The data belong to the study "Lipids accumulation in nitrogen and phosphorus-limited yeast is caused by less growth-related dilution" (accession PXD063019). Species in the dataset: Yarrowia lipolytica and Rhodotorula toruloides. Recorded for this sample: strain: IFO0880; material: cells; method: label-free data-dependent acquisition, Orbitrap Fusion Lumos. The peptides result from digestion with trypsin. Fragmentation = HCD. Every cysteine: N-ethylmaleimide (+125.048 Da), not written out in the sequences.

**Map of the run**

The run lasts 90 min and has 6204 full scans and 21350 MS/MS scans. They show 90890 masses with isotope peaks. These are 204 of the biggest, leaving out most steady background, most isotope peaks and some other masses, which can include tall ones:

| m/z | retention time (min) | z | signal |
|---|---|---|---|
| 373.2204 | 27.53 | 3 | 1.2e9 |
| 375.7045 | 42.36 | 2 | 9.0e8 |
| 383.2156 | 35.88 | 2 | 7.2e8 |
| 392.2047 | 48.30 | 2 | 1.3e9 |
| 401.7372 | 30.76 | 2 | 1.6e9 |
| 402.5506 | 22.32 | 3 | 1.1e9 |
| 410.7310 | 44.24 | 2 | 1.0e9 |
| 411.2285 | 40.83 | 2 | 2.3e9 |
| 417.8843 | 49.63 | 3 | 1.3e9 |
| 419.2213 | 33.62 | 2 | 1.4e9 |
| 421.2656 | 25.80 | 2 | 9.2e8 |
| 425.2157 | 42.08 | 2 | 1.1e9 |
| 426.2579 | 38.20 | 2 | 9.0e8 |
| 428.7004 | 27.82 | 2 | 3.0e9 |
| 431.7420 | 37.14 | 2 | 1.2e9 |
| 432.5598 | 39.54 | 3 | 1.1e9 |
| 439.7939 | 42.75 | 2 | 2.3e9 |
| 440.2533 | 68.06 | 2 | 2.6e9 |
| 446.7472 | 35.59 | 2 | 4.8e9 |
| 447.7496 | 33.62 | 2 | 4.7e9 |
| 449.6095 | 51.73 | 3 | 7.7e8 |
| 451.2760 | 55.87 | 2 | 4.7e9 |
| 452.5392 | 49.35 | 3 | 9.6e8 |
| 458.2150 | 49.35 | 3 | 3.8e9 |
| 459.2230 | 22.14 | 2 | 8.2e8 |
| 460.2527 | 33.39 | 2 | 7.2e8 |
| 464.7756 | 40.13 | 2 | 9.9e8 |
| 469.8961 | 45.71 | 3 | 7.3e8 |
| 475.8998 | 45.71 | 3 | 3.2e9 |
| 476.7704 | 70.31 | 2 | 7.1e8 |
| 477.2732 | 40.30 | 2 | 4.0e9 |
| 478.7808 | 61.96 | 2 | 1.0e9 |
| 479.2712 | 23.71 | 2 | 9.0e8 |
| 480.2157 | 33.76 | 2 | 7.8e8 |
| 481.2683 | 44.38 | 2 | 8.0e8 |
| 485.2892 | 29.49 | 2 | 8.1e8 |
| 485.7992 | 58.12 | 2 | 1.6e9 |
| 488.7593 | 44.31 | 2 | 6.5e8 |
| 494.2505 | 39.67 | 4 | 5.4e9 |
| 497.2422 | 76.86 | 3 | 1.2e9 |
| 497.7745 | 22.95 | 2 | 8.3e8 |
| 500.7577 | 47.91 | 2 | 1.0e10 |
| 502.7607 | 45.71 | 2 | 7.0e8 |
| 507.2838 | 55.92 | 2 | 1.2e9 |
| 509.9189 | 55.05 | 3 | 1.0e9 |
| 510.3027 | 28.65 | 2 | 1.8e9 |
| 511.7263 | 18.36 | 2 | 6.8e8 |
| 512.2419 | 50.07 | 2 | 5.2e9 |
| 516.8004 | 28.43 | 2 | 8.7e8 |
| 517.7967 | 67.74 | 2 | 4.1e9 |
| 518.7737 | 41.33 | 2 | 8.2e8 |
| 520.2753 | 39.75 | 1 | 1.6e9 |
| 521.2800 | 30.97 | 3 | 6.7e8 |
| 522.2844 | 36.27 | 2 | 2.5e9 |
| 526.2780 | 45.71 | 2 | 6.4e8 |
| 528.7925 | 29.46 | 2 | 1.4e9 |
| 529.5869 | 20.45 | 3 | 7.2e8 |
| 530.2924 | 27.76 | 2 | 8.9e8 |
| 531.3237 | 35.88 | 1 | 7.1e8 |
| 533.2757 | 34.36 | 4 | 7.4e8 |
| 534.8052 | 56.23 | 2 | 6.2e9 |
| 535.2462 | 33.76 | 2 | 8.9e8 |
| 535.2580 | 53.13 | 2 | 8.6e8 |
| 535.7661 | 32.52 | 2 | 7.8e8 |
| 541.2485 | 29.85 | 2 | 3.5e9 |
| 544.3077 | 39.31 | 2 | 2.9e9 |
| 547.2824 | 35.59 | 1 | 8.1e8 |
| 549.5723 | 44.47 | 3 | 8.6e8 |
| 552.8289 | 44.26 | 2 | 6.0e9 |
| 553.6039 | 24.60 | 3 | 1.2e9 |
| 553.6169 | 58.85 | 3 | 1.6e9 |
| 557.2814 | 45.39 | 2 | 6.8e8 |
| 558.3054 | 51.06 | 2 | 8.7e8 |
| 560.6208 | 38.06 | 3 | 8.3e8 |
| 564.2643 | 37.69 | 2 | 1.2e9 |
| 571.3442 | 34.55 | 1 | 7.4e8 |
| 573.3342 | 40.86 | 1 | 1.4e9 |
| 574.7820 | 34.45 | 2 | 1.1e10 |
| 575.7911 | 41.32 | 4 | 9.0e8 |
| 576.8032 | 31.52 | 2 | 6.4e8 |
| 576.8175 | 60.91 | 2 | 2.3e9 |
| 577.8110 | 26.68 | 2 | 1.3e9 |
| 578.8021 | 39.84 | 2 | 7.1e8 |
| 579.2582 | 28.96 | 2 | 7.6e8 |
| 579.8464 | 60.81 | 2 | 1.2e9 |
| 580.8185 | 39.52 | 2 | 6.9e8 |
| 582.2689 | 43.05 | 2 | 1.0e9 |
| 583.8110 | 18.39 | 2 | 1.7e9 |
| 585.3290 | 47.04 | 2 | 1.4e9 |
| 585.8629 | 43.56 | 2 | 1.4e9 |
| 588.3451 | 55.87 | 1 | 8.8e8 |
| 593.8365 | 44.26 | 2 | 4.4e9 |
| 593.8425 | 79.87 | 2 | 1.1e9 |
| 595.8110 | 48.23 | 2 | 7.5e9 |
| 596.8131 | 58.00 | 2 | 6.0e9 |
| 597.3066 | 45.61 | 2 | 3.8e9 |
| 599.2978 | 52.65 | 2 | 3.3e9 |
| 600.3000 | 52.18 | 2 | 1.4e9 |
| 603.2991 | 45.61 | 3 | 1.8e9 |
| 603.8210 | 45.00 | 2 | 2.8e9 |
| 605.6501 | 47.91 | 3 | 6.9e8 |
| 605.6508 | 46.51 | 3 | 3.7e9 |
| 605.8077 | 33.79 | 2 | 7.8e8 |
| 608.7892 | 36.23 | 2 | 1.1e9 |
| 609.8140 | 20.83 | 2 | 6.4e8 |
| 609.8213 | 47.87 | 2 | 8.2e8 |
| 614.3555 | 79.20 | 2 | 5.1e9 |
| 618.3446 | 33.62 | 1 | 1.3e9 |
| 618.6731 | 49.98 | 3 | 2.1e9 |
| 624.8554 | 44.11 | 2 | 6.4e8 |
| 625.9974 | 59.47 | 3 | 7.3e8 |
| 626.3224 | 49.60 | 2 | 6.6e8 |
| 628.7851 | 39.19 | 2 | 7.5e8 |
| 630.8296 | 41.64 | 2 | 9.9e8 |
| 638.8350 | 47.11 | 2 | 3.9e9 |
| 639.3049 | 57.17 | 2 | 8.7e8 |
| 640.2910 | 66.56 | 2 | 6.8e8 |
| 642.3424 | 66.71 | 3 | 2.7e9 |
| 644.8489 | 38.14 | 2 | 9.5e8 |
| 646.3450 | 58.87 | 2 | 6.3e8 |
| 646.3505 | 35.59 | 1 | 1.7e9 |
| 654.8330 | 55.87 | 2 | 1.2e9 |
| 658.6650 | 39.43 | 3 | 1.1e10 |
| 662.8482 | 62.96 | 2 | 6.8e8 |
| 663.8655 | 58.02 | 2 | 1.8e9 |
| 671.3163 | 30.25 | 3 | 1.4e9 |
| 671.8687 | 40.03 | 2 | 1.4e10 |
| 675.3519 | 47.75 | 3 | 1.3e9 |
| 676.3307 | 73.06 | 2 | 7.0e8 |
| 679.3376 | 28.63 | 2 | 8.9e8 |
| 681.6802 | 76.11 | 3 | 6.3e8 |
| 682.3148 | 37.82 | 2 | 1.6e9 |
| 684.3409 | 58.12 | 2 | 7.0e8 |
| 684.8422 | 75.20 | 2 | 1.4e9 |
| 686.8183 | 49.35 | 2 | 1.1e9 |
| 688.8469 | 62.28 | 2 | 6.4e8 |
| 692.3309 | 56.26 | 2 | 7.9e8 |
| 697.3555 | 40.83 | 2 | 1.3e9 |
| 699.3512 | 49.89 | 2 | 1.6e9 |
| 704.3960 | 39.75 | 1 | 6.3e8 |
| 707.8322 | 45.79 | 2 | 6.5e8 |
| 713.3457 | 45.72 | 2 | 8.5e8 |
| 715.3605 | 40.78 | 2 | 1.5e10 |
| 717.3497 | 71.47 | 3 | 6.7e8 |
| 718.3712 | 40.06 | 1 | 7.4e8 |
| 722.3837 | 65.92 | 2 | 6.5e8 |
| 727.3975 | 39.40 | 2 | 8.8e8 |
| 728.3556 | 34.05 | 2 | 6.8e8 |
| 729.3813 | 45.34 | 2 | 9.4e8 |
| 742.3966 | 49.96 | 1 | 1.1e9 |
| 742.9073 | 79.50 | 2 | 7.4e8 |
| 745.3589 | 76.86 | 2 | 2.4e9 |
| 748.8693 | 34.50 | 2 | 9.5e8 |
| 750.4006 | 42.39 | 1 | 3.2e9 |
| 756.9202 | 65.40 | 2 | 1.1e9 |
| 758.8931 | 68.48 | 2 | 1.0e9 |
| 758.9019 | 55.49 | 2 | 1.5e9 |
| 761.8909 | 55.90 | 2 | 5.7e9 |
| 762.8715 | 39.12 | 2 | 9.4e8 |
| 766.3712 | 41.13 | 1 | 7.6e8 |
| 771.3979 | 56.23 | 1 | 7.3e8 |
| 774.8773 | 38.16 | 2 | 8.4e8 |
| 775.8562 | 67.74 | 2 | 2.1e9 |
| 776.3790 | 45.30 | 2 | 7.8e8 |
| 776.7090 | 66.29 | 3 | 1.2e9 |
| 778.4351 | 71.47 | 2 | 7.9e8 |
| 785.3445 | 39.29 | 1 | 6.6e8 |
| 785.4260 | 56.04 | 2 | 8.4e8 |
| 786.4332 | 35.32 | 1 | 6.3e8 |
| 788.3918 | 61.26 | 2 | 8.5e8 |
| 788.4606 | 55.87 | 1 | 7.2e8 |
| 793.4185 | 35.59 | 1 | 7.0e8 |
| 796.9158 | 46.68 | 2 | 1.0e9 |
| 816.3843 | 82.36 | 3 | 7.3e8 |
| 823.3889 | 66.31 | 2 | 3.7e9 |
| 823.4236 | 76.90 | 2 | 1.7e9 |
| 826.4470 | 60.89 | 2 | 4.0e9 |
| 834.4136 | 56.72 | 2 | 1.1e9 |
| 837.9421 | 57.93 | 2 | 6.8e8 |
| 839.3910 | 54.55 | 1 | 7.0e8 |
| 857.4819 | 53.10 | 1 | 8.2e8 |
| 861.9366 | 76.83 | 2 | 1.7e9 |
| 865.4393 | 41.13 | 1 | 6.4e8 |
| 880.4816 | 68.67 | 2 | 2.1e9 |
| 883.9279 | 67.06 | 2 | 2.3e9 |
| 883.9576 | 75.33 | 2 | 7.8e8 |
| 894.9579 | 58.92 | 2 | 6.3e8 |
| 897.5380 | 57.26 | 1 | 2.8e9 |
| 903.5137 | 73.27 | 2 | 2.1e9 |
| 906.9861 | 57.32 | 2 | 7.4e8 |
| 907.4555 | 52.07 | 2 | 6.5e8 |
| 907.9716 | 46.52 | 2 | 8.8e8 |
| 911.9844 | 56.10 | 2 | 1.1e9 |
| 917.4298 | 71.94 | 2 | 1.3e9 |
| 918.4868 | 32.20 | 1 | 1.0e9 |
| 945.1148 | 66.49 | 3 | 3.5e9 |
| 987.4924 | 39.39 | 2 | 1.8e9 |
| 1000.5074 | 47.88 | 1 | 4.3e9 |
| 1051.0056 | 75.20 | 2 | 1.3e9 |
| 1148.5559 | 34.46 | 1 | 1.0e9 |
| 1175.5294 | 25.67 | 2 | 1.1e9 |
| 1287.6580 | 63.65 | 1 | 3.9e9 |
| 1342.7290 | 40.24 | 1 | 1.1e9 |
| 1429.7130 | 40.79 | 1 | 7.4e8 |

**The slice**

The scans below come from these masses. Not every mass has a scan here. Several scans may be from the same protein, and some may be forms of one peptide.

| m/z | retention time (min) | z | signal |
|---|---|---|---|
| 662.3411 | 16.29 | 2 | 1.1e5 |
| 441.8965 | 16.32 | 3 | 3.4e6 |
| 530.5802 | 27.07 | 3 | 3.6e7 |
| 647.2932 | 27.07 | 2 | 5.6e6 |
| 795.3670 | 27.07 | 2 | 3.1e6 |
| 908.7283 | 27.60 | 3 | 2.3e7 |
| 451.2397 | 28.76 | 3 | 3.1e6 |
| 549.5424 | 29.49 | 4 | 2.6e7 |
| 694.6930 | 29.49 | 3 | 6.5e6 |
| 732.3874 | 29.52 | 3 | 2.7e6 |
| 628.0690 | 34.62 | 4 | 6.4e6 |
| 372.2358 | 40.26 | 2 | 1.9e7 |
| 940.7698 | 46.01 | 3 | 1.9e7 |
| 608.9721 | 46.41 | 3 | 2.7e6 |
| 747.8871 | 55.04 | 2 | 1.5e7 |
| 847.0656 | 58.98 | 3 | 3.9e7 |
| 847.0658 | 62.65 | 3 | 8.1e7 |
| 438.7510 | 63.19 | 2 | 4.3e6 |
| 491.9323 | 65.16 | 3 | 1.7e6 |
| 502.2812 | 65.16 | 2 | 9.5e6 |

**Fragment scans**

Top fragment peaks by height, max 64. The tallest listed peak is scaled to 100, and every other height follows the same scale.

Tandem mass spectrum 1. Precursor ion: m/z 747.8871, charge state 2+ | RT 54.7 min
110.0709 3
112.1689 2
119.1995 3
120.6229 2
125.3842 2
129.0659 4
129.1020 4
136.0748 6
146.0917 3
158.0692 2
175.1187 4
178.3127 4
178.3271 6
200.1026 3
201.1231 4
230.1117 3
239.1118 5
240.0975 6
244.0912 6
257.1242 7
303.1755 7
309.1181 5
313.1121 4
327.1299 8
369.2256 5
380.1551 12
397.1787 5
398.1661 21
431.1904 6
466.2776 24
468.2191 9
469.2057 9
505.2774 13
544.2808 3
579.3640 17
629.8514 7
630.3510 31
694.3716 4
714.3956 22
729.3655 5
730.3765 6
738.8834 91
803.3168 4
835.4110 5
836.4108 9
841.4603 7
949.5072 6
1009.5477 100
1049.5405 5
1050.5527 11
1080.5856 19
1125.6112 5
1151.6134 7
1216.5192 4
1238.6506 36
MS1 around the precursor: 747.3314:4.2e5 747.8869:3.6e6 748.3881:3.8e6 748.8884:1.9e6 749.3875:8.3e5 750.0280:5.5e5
Top hit: QQSAAPAFDLPPPR
Est. probability: 99%
Protein: Protein transport protein sec16 (FGENESH: predicted gene_6.397, A0A0K3CCZ0)
What each peak is: y1 175.1187, int(SAA) 230.1117, b2-H2O 239.1118, b2-NH3 240.0975, b2 257.1242, b3-NH3 327.1299, y3 369.2256, b4-H2O 397.1787, b4-NH3 398.1661, int(PAFD) 431.1904, y4 466.2776, b5-H2O 468.2191, b5-NH3 469.2057, y9++ 505.2774, int(PAFDL) 544.2808, y5 579.3640, precursor-H2O++ 738.8834, y7 841.4603, y9 1009.5477, y10 1080.5856, y11 1151.6134, y12 1238.6506

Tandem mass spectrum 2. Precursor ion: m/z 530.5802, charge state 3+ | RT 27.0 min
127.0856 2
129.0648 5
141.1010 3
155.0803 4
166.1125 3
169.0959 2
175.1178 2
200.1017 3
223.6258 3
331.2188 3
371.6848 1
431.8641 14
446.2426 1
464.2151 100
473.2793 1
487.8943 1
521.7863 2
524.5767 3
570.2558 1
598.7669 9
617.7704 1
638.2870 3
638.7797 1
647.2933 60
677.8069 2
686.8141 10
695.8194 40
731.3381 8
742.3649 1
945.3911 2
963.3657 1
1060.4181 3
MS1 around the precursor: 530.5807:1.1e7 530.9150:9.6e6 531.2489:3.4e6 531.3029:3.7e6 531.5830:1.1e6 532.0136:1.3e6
Top hit: GAAPPGFEGSGTDDRR
Est. probability: 99%
Protein: Protein transport protein sec16 (FGENESH: predicted gene_6.397, A0A0K3CCZ0)
What each peak is: int(PG-CO) 127.0856, b2 129.0648, int(AP-CO) 141.1010, int(PG) 155.0803, y2++ 166.1125, int(AP) 169.0959, y1 175.1178, b3 200.1017, y3++ 223.6258, y2 331.2188, y3 446.2426, y13+++ 464.2151, y14+++ 487.8943, precursor-H2O+++ 524.5767, y10++ 570.2558, y11++ 598.7669, y12-H2O++ 638.2870, y12-NH3++ 638.7797, y12++ 647.2933, y13-H2O++ 686.8141, y13++ 695.8194, y14++ 731.3381

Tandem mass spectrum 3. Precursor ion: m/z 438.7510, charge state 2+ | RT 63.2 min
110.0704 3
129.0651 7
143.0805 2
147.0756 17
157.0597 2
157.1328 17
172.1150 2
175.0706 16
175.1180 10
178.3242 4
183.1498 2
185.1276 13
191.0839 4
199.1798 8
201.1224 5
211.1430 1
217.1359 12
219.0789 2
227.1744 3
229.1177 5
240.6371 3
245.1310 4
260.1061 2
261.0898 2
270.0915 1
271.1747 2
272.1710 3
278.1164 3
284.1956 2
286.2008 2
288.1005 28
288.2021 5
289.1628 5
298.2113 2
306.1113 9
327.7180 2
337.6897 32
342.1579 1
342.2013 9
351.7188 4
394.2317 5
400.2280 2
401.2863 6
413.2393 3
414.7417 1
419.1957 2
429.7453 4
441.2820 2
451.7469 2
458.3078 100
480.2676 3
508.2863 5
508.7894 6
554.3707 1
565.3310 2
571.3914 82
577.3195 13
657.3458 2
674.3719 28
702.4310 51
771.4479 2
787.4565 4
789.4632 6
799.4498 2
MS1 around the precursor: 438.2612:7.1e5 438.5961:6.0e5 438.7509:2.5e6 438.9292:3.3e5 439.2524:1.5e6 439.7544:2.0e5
Top hit: SSMLGLLR
Est. probability: 99%
Protein: Sulfhydryl oxidase (RHTO0S_04e11628g, A0A061AYS6)
What each peak is: a2 147.0756, b2-H2O 157.0597, b2 175.0706, y1 175.1180, int(SM-CO) 191.0839, int(LL-CO) 199.1798, int(ML-CO) 217.1359, int(SM) 219.0789, int(LL) 227.1744, int(ML) 245.1310, y2-NH3 271.1747, a3 278.1164, int(LGL) 284.1956, y5++ 286.2008, b3-H2O 288.1005, y2 288.2021, b3 306.1113, y6++ 351.7188, y3 401.2863, b4 419.1957, precursor-H2O++ 429.7453, y4-NH3 441.2820, y4 458.3078, y5 571.3914, y6 702.4310, y7-H2O 771.4479, y7 789.4632
Likely interfering peptide: LAILDLPPHAPR [z=3] - b2 185.1276, y2 272.1710, b3 298.2113, y4 480.2676, y5 577.3195, y6 674.3719, y7 787.4565

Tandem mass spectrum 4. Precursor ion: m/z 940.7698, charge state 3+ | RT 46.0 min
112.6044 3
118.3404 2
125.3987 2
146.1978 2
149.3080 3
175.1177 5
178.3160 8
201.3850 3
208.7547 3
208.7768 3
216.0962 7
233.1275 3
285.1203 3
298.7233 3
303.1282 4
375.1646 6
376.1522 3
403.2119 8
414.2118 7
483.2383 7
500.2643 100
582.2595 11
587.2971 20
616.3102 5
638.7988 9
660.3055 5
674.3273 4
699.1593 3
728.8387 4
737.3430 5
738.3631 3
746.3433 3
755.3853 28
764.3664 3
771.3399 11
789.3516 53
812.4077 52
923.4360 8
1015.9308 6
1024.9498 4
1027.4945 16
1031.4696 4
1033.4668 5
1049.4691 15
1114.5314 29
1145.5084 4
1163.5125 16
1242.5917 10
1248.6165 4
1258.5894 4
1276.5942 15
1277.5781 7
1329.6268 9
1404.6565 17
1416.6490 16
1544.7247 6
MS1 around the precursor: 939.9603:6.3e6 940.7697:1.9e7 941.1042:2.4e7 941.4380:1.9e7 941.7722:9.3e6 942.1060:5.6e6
Top hit: EQRPYDPYNLQSSQSSQGPASPPMR
Est. probability: 99%
Protein: Protein transport protein sec16 (FGENESH: predicted gene_6.397, A0A0K3CCZ0)
What each peak is: y1 175.1177, int(QS) 216.0962, int(QSS-H2O) 285.1203, int(QSS) 303.1282, int(PYN) 375.1646, int(PYD) 376.1522, y3 403.2119, b3 414.2118, y4-NH3 483.2383, y4 500.2643, b9++ 582.2595, y5 587.2971, int(PYNLQ) 616.3102, b10++ 638.7988, b5 674.3273, b12-H2O++ 737.3430, y7-NH3 738.3631, b12++ 746.3433, y7 755.3853, b6-H2O 771.3399, b6 789.3516, y8 812.4077, y9-NH3 923.4360, b18-NH3++ 1024.9498, y10 1027.4945, b8-H2O 1031.4696, b18++ 1033.4668, b8 1049.4691, y11 1114.5314, b9-H2O 1145.5084, b9 1163.5125, y12 1242.5917, b10-H2O 1258.5894, b10 1276.5942, y13 1329.6268, b11 1404.6565, y14 1416.6490, y15 1544.7247

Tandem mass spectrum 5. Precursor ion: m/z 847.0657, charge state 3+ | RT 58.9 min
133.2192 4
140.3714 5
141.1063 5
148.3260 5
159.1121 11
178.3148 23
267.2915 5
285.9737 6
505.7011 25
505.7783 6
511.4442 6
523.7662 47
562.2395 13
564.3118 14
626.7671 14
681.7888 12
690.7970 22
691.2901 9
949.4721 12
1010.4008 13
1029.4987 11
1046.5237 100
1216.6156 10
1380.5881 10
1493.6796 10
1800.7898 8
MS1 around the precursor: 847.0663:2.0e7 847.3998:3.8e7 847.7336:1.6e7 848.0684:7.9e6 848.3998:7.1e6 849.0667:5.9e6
Top hit: no confident match

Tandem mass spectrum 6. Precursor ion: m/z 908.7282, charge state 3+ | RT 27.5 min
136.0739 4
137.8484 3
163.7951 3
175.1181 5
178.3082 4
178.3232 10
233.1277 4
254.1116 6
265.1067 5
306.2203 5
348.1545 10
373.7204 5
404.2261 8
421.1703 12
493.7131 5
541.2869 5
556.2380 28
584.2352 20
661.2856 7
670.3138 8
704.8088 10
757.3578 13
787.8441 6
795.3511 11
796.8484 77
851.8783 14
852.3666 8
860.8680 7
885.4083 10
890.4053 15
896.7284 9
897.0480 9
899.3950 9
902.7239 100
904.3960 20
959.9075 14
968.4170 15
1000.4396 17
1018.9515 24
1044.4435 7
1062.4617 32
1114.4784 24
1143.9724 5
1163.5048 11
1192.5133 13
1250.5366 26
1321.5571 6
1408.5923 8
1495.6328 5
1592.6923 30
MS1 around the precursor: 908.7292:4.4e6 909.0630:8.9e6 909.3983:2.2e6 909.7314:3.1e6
Top hit: QPDPYSTQSQPSSASYDQSEHQTR
Est. probability: 99%
Protein: Protein transport protein sec16 (FGENESH: predicted gene_6.397, A0A0K3CCZ0)
What each peak is: Imm-Y 136.0739, y1 175.1181, int(PYS) 348.1545, y3 404.2261, b4-NH3 421.1703, y4 541.2869, b5-NH3 584.2352, y11++ 661.2856, y5 670.3138, y12++ 704.8088, y6 757.3578, y14-H2O++ 787.8441, y21+++ 795.3511, y14++ 796.8484, y15-H2O++ 851.8783, y15-NH3++ 852.3666, y15++ 860.8680, y7 885.4083, b8-H2O 899.3950, precursor-H2O+++ 902.7239, y16++ 904.3960, y17-NH3++ 959.9075, y17++ 968.4170, y8 1000.4396, y18++ 1018.9515, y19++ 1062.4617, b10-H2O 1114.4784, y9 1163.5048, y21++ 1192.5133, y10 1250.5366, y11 1321.5571, y12 1408.5923, y13 1495.6328, y14 1592.6923

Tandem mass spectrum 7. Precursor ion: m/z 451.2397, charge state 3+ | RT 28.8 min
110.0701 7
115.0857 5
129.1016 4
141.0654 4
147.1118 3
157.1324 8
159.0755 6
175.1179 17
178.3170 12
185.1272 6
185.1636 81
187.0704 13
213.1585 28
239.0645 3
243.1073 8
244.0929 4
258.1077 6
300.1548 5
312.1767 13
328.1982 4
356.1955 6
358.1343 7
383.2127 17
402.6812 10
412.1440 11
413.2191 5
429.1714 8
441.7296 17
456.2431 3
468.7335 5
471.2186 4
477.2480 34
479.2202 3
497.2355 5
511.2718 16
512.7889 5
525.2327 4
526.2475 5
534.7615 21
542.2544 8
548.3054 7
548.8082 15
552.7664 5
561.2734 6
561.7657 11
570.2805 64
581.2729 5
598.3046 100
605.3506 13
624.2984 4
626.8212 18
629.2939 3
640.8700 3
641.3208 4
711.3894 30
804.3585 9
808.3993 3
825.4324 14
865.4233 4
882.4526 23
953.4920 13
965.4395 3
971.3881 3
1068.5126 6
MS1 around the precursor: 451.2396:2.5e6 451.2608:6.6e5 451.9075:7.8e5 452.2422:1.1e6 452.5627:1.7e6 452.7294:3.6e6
Top hit: VLADAGNISQAHR
Est. probability: 99%
Protein: Protein transport protein sec16 (FGENESH: predicted gene_6.397, A0A0K3CCZ0)
What each peak is: Imm-H 110.0701, int(LA-CO) 157.1324, int(AD-CO) 159.0755, y1 175.1179, int(LA) 185.1272, a2 185.1636, int(AD) 187.0704, b2 213.1585, int(AGN) 243.1073, int(DAG) 244.0929, int(ADA) 258.1077, int(LAD) 300.1548, y2 312.1767, y6++ 356.1955, int(DAGN) 358.1343, y3 383.2127, y7++ 413.2191, y8++ 441.7296, y9-NH3++ 468.7335, y9++ 477.2480, y4 511.2718, y10-NH3++ 526.2475, y10++ 534.7615, y11-H2O++ 561.2734, y11-NH3++ 561.7657, y11++ 570.2805, y5-NH3 581.2729, y5 598.3046, b7-NH3 624.2984, y12++ 626.8212, b7 641.3208, y6 711.3894, y7-NH3 808.3993, y7 825.4324, y8-NH3 865.4233, y8 882.4526, y9 953.4920, y10 1068.5126

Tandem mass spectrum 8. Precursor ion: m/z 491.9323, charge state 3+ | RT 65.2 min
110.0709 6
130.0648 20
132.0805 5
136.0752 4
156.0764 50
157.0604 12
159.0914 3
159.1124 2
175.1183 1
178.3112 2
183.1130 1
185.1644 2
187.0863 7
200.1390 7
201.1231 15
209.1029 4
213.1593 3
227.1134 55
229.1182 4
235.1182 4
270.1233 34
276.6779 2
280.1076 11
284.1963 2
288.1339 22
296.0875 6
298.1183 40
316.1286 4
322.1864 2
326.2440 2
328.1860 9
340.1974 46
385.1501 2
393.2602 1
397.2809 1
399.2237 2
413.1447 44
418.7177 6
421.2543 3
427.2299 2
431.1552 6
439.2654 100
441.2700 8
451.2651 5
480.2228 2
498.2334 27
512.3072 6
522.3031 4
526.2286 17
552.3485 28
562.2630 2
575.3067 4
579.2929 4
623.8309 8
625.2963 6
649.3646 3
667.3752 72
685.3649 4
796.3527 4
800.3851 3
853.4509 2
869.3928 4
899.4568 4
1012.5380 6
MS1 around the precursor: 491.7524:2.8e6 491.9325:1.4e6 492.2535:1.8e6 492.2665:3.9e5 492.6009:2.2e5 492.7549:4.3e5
Top hit: NLPHLVDYAYLR
Est. probability: 90%
Protein: FGENESH: predicted gene_7.362 protein (FGENESH: predicted gene_7.362, A0A0K3CLN0)
What each peak is: Imm-H 110.0709, Imm-Y 136.0752, y1 175.1183, a2 200.1390, y3 451.2651, y4 522.3031, y9++ 575.3067, y10++ 623.8309, y5 685.3649, y6 800.3851, y7 899.4568, y8 1012.5380

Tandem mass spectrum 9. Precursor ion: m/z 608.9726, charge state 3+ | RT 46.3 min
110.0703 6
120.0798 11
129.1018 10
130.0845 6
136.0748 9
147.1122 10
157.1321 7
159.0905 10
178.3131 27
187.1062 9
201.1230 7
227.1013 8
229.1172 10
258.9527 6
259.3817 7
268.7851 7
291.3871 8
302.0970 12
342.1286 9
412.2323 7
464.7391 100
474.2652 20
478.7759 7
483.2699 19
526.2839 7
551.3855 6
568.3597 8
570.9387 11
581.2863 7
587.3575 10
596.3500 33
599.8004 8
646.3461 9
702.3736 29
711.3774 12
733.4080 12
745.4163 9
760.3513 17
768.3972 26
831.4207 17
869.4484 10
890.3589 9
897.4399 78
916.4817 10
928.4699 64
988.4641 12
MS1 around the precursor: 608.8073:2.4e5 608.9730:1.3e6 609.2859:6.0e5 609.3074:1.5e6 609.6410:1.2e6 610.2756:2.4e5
Top hit: RPASAIDGEPEDLGLER
Est. probability: 99%
Protein: Protein transport protein sec16 (FGENESH: predicted gene_6.397, A0A0K3CCZ0)
What each peak is: int(ID-CO) 201.1230, int(EP) 227.1013, int(ID) 229.1172, int(DGE) 302.0970, int(PED) 342.1286, b4 412.2323, y8++ 464.7391, y4 474.2652, b5 483.2699, b6 596.3500, y6 702.3736, b7 711.3774, b8 768.3972, y7 831.4207, a9 869.4484, b9 897.4399, y8 928.4699

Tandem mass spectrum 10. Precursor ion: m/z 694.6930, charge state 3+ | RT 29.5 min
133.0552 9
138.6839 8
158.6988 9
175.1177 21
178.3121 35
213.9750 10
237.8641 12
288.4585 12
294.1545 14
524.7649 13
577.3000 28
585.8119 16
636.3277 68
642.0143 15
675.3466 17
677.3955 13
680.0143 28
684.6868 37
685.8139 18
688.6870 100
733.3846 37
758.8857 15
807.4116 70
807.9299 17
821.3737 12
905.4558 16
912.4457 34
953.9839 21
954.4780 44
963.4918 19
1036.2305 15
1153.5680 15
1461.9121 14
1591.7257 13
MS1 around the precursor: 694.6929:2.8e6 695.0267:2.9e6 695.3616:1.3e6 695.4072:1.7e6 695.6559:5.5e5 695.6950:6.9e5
Top hit: SAPGRPSSTAPPSRPSSSLSR
Est. probability: 90%
Protein: RHTO0S26e00848g1_1 (RHTO0S_26e00848g, A0A061BHC5)
What each peak is: y1 175.1177, y11-NH3++ 577.3000, y11++ 585.8119, y6 636.3277, b14++ 675.3466, precursor-H2O+++ 688.6870, y7 733.3846, y15++ 758.8857, y16++ 807.4116, y18-NH3++ 905.4558, b10 912.4457, y19-NH3++ 953.9839, b20++ 954.4780

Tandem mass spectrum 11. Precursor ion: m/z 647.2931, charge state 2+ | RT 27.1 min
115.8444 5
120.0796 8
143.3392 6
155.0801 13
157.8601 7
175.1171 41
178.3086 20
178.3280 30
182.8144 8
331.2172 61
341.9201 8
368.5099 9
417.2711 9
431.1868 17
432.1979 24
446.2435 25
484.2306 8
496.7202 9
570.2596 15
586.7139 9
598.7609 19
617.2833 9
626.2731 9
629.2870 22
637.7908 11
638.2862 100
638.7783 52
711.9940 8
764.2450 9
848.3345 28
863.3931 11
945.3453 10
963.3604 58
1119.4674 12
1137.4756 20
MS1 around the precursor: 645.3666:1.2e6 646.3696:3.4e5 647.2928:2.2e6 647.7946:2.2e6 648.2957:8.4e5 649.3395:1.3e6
Relative to scan 2, the neutral mass is about 296.15 Da lighter. The two peak together, so the shorter may have broken off the longer in the ion source. Recurring here: that scan's y1, y2, y3, y10++ and y11++.
Top hit: PGFEGSGTDDRR
Est. probability: 99%
Protein: Protein transport protein sec16 (FGENESH: predicted gene_6.397, A0A0K3CCZ0)
What each peak is: Imm-F 120.0796, b2 155.0801, y1 175.1171, y2 331.2172, b4 431.1868, y8++ 432.1979, y3 446.2435, y9++ 496.7202, y10++ 570.2596, y11++ 598.7609, precursor-H2O++ 638.2862, precursor-NH3++ 638.7783, b9 848.3345, y8 863.3931, b10-H2O 945.3453, b10 963.3604, b11 1119.4674

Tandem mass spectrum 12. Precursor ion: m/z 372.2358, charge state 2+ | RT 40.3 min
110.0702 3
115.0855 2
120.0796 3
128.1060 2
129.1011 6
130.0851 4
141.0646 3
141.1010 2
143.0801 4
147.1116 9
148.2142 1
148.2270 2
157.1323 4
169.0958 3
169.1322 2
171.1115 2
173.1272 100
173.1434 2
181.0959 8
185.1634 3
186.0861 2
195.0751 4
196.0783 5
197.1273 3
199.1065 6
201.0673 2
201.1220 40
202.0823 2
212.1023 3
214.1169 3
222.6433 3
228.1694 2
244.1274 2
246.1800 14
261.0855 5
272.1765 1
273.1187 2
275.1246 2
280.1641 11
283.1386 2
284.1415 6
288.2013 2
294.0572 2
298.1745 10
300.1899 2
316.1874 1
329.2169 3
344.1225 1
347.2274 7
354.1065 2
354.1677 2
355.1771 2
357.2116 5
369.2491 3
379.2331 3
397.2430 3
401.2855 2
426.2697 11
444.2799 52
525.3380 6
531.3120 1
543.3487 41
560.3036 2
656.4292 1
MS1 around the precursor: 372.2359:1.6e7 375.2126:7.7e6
Top hit: SLVPTVK
Est. probability: 99%
Protein: Protein transport protein sec16 (FGENESH: predicted gene_6.397, A0A0K3CCZ0)
What each peak is: y1-H2O 129.1011, y1-NH3 130.0851, y1 147.1116, int(VP-CO) 169.1322, int(PT-CO) 171.1115, a2 173.1272, int(PT-H2O) 181.0959, int(VP) 197.1273, int(PT) 199.1065, b2 201.1220, y4++ 222.6433, y2-H2O 228.1694, y2 246.1800, y5++ 272.1765, int(VPT-H2O) 280.1641, int(VPT) 298.1745, b3 300.1899, y3-H2O 329.2169, y3 347.2274, a4 369.2491, b4-H2O 379.2331, b4 397.2430, y4-H2O 426.2697, y4 444.2799, y5-H2O 525.3380, y5 543.3487, y6 656.4292

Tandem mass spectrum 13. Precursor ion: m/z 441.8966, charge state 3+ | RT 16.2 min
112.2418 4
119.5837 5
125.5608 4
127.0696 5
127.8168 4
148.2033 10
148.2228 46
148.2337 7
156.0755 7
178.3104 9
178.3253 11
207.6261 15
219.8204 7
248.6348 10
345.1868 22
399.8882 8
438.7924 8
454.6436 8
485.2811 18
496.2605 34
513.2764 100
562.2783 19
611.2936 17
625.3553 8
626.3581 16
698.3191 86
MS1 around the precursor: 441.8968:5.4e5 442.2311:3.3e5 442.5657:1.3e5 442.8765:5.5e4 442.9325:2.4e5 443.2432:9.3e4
Top hit: RSTPAISDSRPH
Est. probability: 99%
Protein: RHTO0S26e00848g1_1 (RHTO0S_26e00848g, A0A061BHC5)
What each peak is: y2++ 127.0696, y1 156.0755, y4++ 248.6348, b3 345.1868, a5 485.2811, y4 496.2605, b5 513.2764, y5 611.2936, b6 626.3581, y6 698.3191

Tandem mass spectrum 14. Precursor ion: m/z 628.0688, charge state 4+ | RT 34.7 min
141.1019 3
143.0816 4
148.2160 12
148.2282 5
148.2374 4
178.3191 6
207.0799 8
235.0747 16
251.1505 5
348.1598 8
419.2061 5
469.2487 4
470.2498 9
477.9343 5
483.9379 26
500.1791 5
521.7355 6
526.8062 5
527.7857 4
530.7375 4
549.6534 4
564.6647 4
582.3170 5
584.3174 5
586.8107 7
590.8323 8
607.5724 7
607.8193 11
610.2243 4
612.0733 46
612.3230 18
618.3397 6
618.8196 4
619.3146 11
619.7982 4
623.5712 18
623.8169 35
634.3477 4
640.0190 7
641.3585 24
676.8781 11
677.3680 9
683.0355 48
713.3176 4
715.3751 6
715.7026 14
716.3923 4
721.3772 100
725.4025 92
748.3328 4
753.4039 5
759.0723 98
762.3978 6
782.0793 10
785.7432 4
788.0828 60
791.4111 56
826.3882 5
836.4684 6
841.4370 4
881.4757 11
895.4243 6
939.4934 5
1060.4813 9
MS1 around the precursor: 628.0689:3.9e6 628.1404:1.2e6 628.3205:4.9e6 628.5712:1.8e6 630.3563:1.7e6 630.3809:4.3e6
Top hit: M(+15.99)SLDERPSQPATQQALRPPQSR
Est. probability: 99%
Protein: Protein transport protein sec16 (FGENESH: predicted gene_6.397, A0A0K3CCZ0)
What each peak is: a2 207.0799, b2 235.0747, b3 348.1598, y13+++ 483.9379, b9-H2O++ 521.7355, y9++ 526.8062, b9++ 530.7375, y10-NH3++ 582.3170, y5 584.3174, y10++ 590.8323, precursor-CH4SO++++ 612.0733, precursor-CH4SO++++ iso1 612.3230, precursor-H2O++++ 623.5712, precursor-NH3++++ 623.8169, y17+++ 640.0190, y11++ 641.3585, y12++ 676.8781, y18+++ 683.0355, y13-H2O++ 716.3923, y19+++ 721.3772, y13++ 725.4025, b6 748.3328, y20+++ 759.0723, y21+++ 788.0828, y16++ 881.4757, b9 1060.4813

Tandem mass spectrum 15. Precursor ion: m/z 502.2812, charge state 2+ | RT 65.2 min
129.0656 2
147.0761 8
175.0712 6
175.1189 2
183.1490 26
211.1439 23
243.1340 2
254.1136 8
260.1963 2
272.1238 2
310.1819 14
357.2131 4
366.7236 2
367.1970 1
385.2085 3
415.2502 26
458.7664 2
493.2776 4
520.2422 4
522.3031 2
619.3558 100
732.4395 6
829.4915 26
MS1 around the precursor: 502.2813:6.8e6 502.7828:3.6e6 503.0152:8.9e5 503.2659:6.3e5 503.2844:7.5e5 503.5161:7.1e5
Top hit: SSPLPSFLR
Est. probability: 99%
Protein: Uncharacterized protein (FGENESH: predicted gene_13.23, A0A0K3CNS3)
What each peak is: a2 147.0761, b2 175.0712, y1 175.1189, int(PL-CO) 183.1490, int(PL) 211.1439, b3-H2O 254.1136, b3 272.1238, y5++ 310.1819, a4 357.2131, y6++ 366.7236, b4-H2O 367.1970, b4 385.2085, y7++ 415.2502, y8++ 458.7664, precursor-H2O++ 493.2776, y4 522.3031, y5 619.3558, y6 732.4395, y7 829.4915

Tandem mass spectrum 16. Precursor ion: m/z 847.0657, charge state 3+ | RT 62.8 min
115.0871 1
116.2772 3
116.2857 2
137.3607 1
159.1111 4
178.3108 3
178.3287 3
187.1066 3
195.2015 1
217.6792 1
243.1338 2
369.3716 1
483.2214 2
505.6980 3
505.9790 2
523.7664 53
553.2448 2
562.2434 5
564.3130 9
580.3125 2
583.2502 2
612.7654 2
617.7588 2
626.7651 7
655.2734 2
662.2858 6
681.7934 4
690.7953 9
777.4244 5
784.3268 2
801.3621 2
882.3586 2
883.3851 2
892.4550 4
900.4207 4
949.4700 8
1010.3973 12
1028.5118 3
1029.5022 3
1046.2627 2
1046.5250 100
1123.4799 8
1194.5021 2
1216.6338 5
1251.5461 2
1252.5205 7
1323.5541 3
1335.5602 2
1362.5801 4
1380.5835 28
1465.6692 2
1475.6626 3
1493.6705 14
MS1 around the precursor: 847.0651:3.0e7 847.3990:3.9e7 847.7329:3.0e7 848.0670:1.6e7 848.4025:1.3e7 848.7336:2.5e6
Top hit: unassigned

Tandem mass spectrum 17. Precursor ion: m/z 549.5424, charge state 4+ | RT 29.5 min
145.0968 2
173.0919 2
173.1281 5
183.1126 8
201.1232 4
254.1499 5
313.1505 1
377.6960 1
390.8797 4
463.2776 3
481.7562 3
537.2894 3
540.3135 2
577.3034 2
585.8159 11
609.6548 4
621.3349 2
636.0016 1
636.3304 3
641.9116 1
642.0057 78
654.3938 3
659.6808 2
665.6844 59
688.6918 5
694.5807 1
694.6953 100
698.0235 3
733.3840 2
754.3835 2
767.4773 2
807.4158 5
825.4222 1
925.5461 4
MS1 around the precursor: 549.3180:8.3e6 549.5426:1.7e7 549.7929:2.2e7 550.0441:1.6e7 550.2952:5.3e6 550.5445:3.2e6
Compared with scan 10, the neutral mass is about 113.08 Da heavier. The two peak together, so the shorter may have broken off the longer in the ion source. Recurring here: scan 10's y6, y7, y11++ and y16++.
Top hit: ISAPGRPSSTAPPSRPSSSLSR
Est. probability: 90%
Protein: RHTO0S26e00848g1_1 (RHTO0S_26e00848g, A0A061BHC5)
What each peak is: int(TA-CO) 145.0968, int(TA) 173.0919, a2 173.1281, b2-H2O 183.1126, b2 201.1232, b3-H2O 254.1499, int(SAPG) 313.1505, y11+++ 390.8797, y19++++ 481.7562, y10++ 537.2894, y11-NH3++ 577.3034, y11++ 585.8159, y18+++ 609.6548, y12++ 621.3349, y6 636.3304, y19+++ 642.0057, y20+++ 665.6844, y21+++ 694.6953, y7 733.3840, y16++ 807.4158

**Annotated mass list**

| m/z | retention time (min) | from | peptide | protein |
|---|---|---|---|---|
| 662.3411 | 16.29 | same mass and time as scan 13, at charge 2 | RSTPAISDSRPH | RHTO0S26e00848g1_1 (A0A061BHC5) |
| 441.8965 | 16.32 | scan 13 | RSTPAISDSRPH | RHTO0S26e00848g1_1 (A0A061BHC5) |
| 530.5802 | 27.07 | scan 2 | GAAPPGFEGSGTDDRR | Protein transport protein sec16 (A0A0K3CCZ0) |
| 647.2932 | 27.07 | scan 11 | PGFEGSGTDDRR | Protein transport protein sec16 (A0A0K3CCZ0) |
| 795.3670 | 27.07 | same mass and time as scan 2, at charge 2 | GAAPPGFEGSGTDDRR | Protein transport protein sec16 (A0A0K3CCZ0) |
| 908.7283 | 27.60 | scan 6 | QPDPYSTQSQPSSASYDQSEHQTR | Protein transport protein sec16 (A0A0K3CCZ0) |
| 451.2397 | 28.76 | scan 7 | VLADAGNISQAHR | Protein transport protein sec16 (A0A0K3CCZ0) |
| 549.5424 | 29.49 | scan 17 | ISAPGRPSSTAPPSRPSSSLSR | RHTO0S26e00848g1_1 (A0A061BHC5) |
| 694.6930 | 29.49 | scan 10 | SAPGRPSSTAPPSRPSSSLSR | RHTO0S26e00848g1_1 (A0A061BHC5) |
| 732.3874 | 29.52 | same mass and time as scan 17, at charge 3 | ISAPGRPSSTAPPSRPSSSLSR | RHTO0S26e00848g1_1 (A0A061BHC5) |
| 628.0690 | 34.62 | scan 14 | M(+15.99)SLDERPSQPATQQALRPPQSR | Protein transport protein sec16 (A0A0K3CCZ0) |
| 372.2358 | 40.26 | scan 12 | SLVPTVK | Protein transport protein sec16 (A0A0K3CCZ0) |
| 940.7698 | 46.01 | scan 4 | EQRPYDPYNLQSSQSSQGPASPPMR | Protein transport protein sec16 (A0A0K3CCZ0) |
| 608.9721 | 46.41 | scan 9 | RPASAIDGEPEDLGLER | Protein transport protein sec16 (A0A0K3CCZ0) |
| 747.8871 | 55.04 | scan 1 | QQSAAPAFDLPPPR | Protein transport protein sec16 (A0A0K3CCZ0) |
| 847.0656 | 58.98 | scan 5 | unknown | - |
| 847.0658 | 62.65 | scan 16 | unknown | - |
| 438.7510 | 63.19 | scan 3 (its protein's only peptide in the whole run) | SSMLGLLR | Sulfhydryl oxidase (A0A061AYS6) (rests on one peptide) |
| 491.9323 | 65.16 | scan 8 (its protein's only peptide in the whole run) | NLPHLVDYAYLR | FGENESH: predicted gene_7.362 protein (A0A0K3CLN0) (rests on one peptide) |
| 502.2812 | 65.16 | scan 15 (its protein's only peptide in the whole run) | SSPLPSFLR | Uncharacterized protein (A0A0K3CNS3) (rests on one peptide) |

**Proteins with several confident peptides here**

- Scans 1, 2, 4, 6, 7, 9, 11, 12 and 14: 9 peptides of Protein transport protein sec16 (FGENESH: predicted gene_6.397, A0A0K3CCZ0). These scans cover residues 276-299, 562-586, 698-711, 930-951, 1266-1282, 1388-1403, 1707-1713 and 1734-1746 of its 2264 residues.
- Scans 10, 13 and 17: 3 peptides of RHTO0S26e00848g1_1 (RHTO0S_26e00848g, A0A061BHC5). These scans cover residues 8-29 and 352-363 of its 463 residues.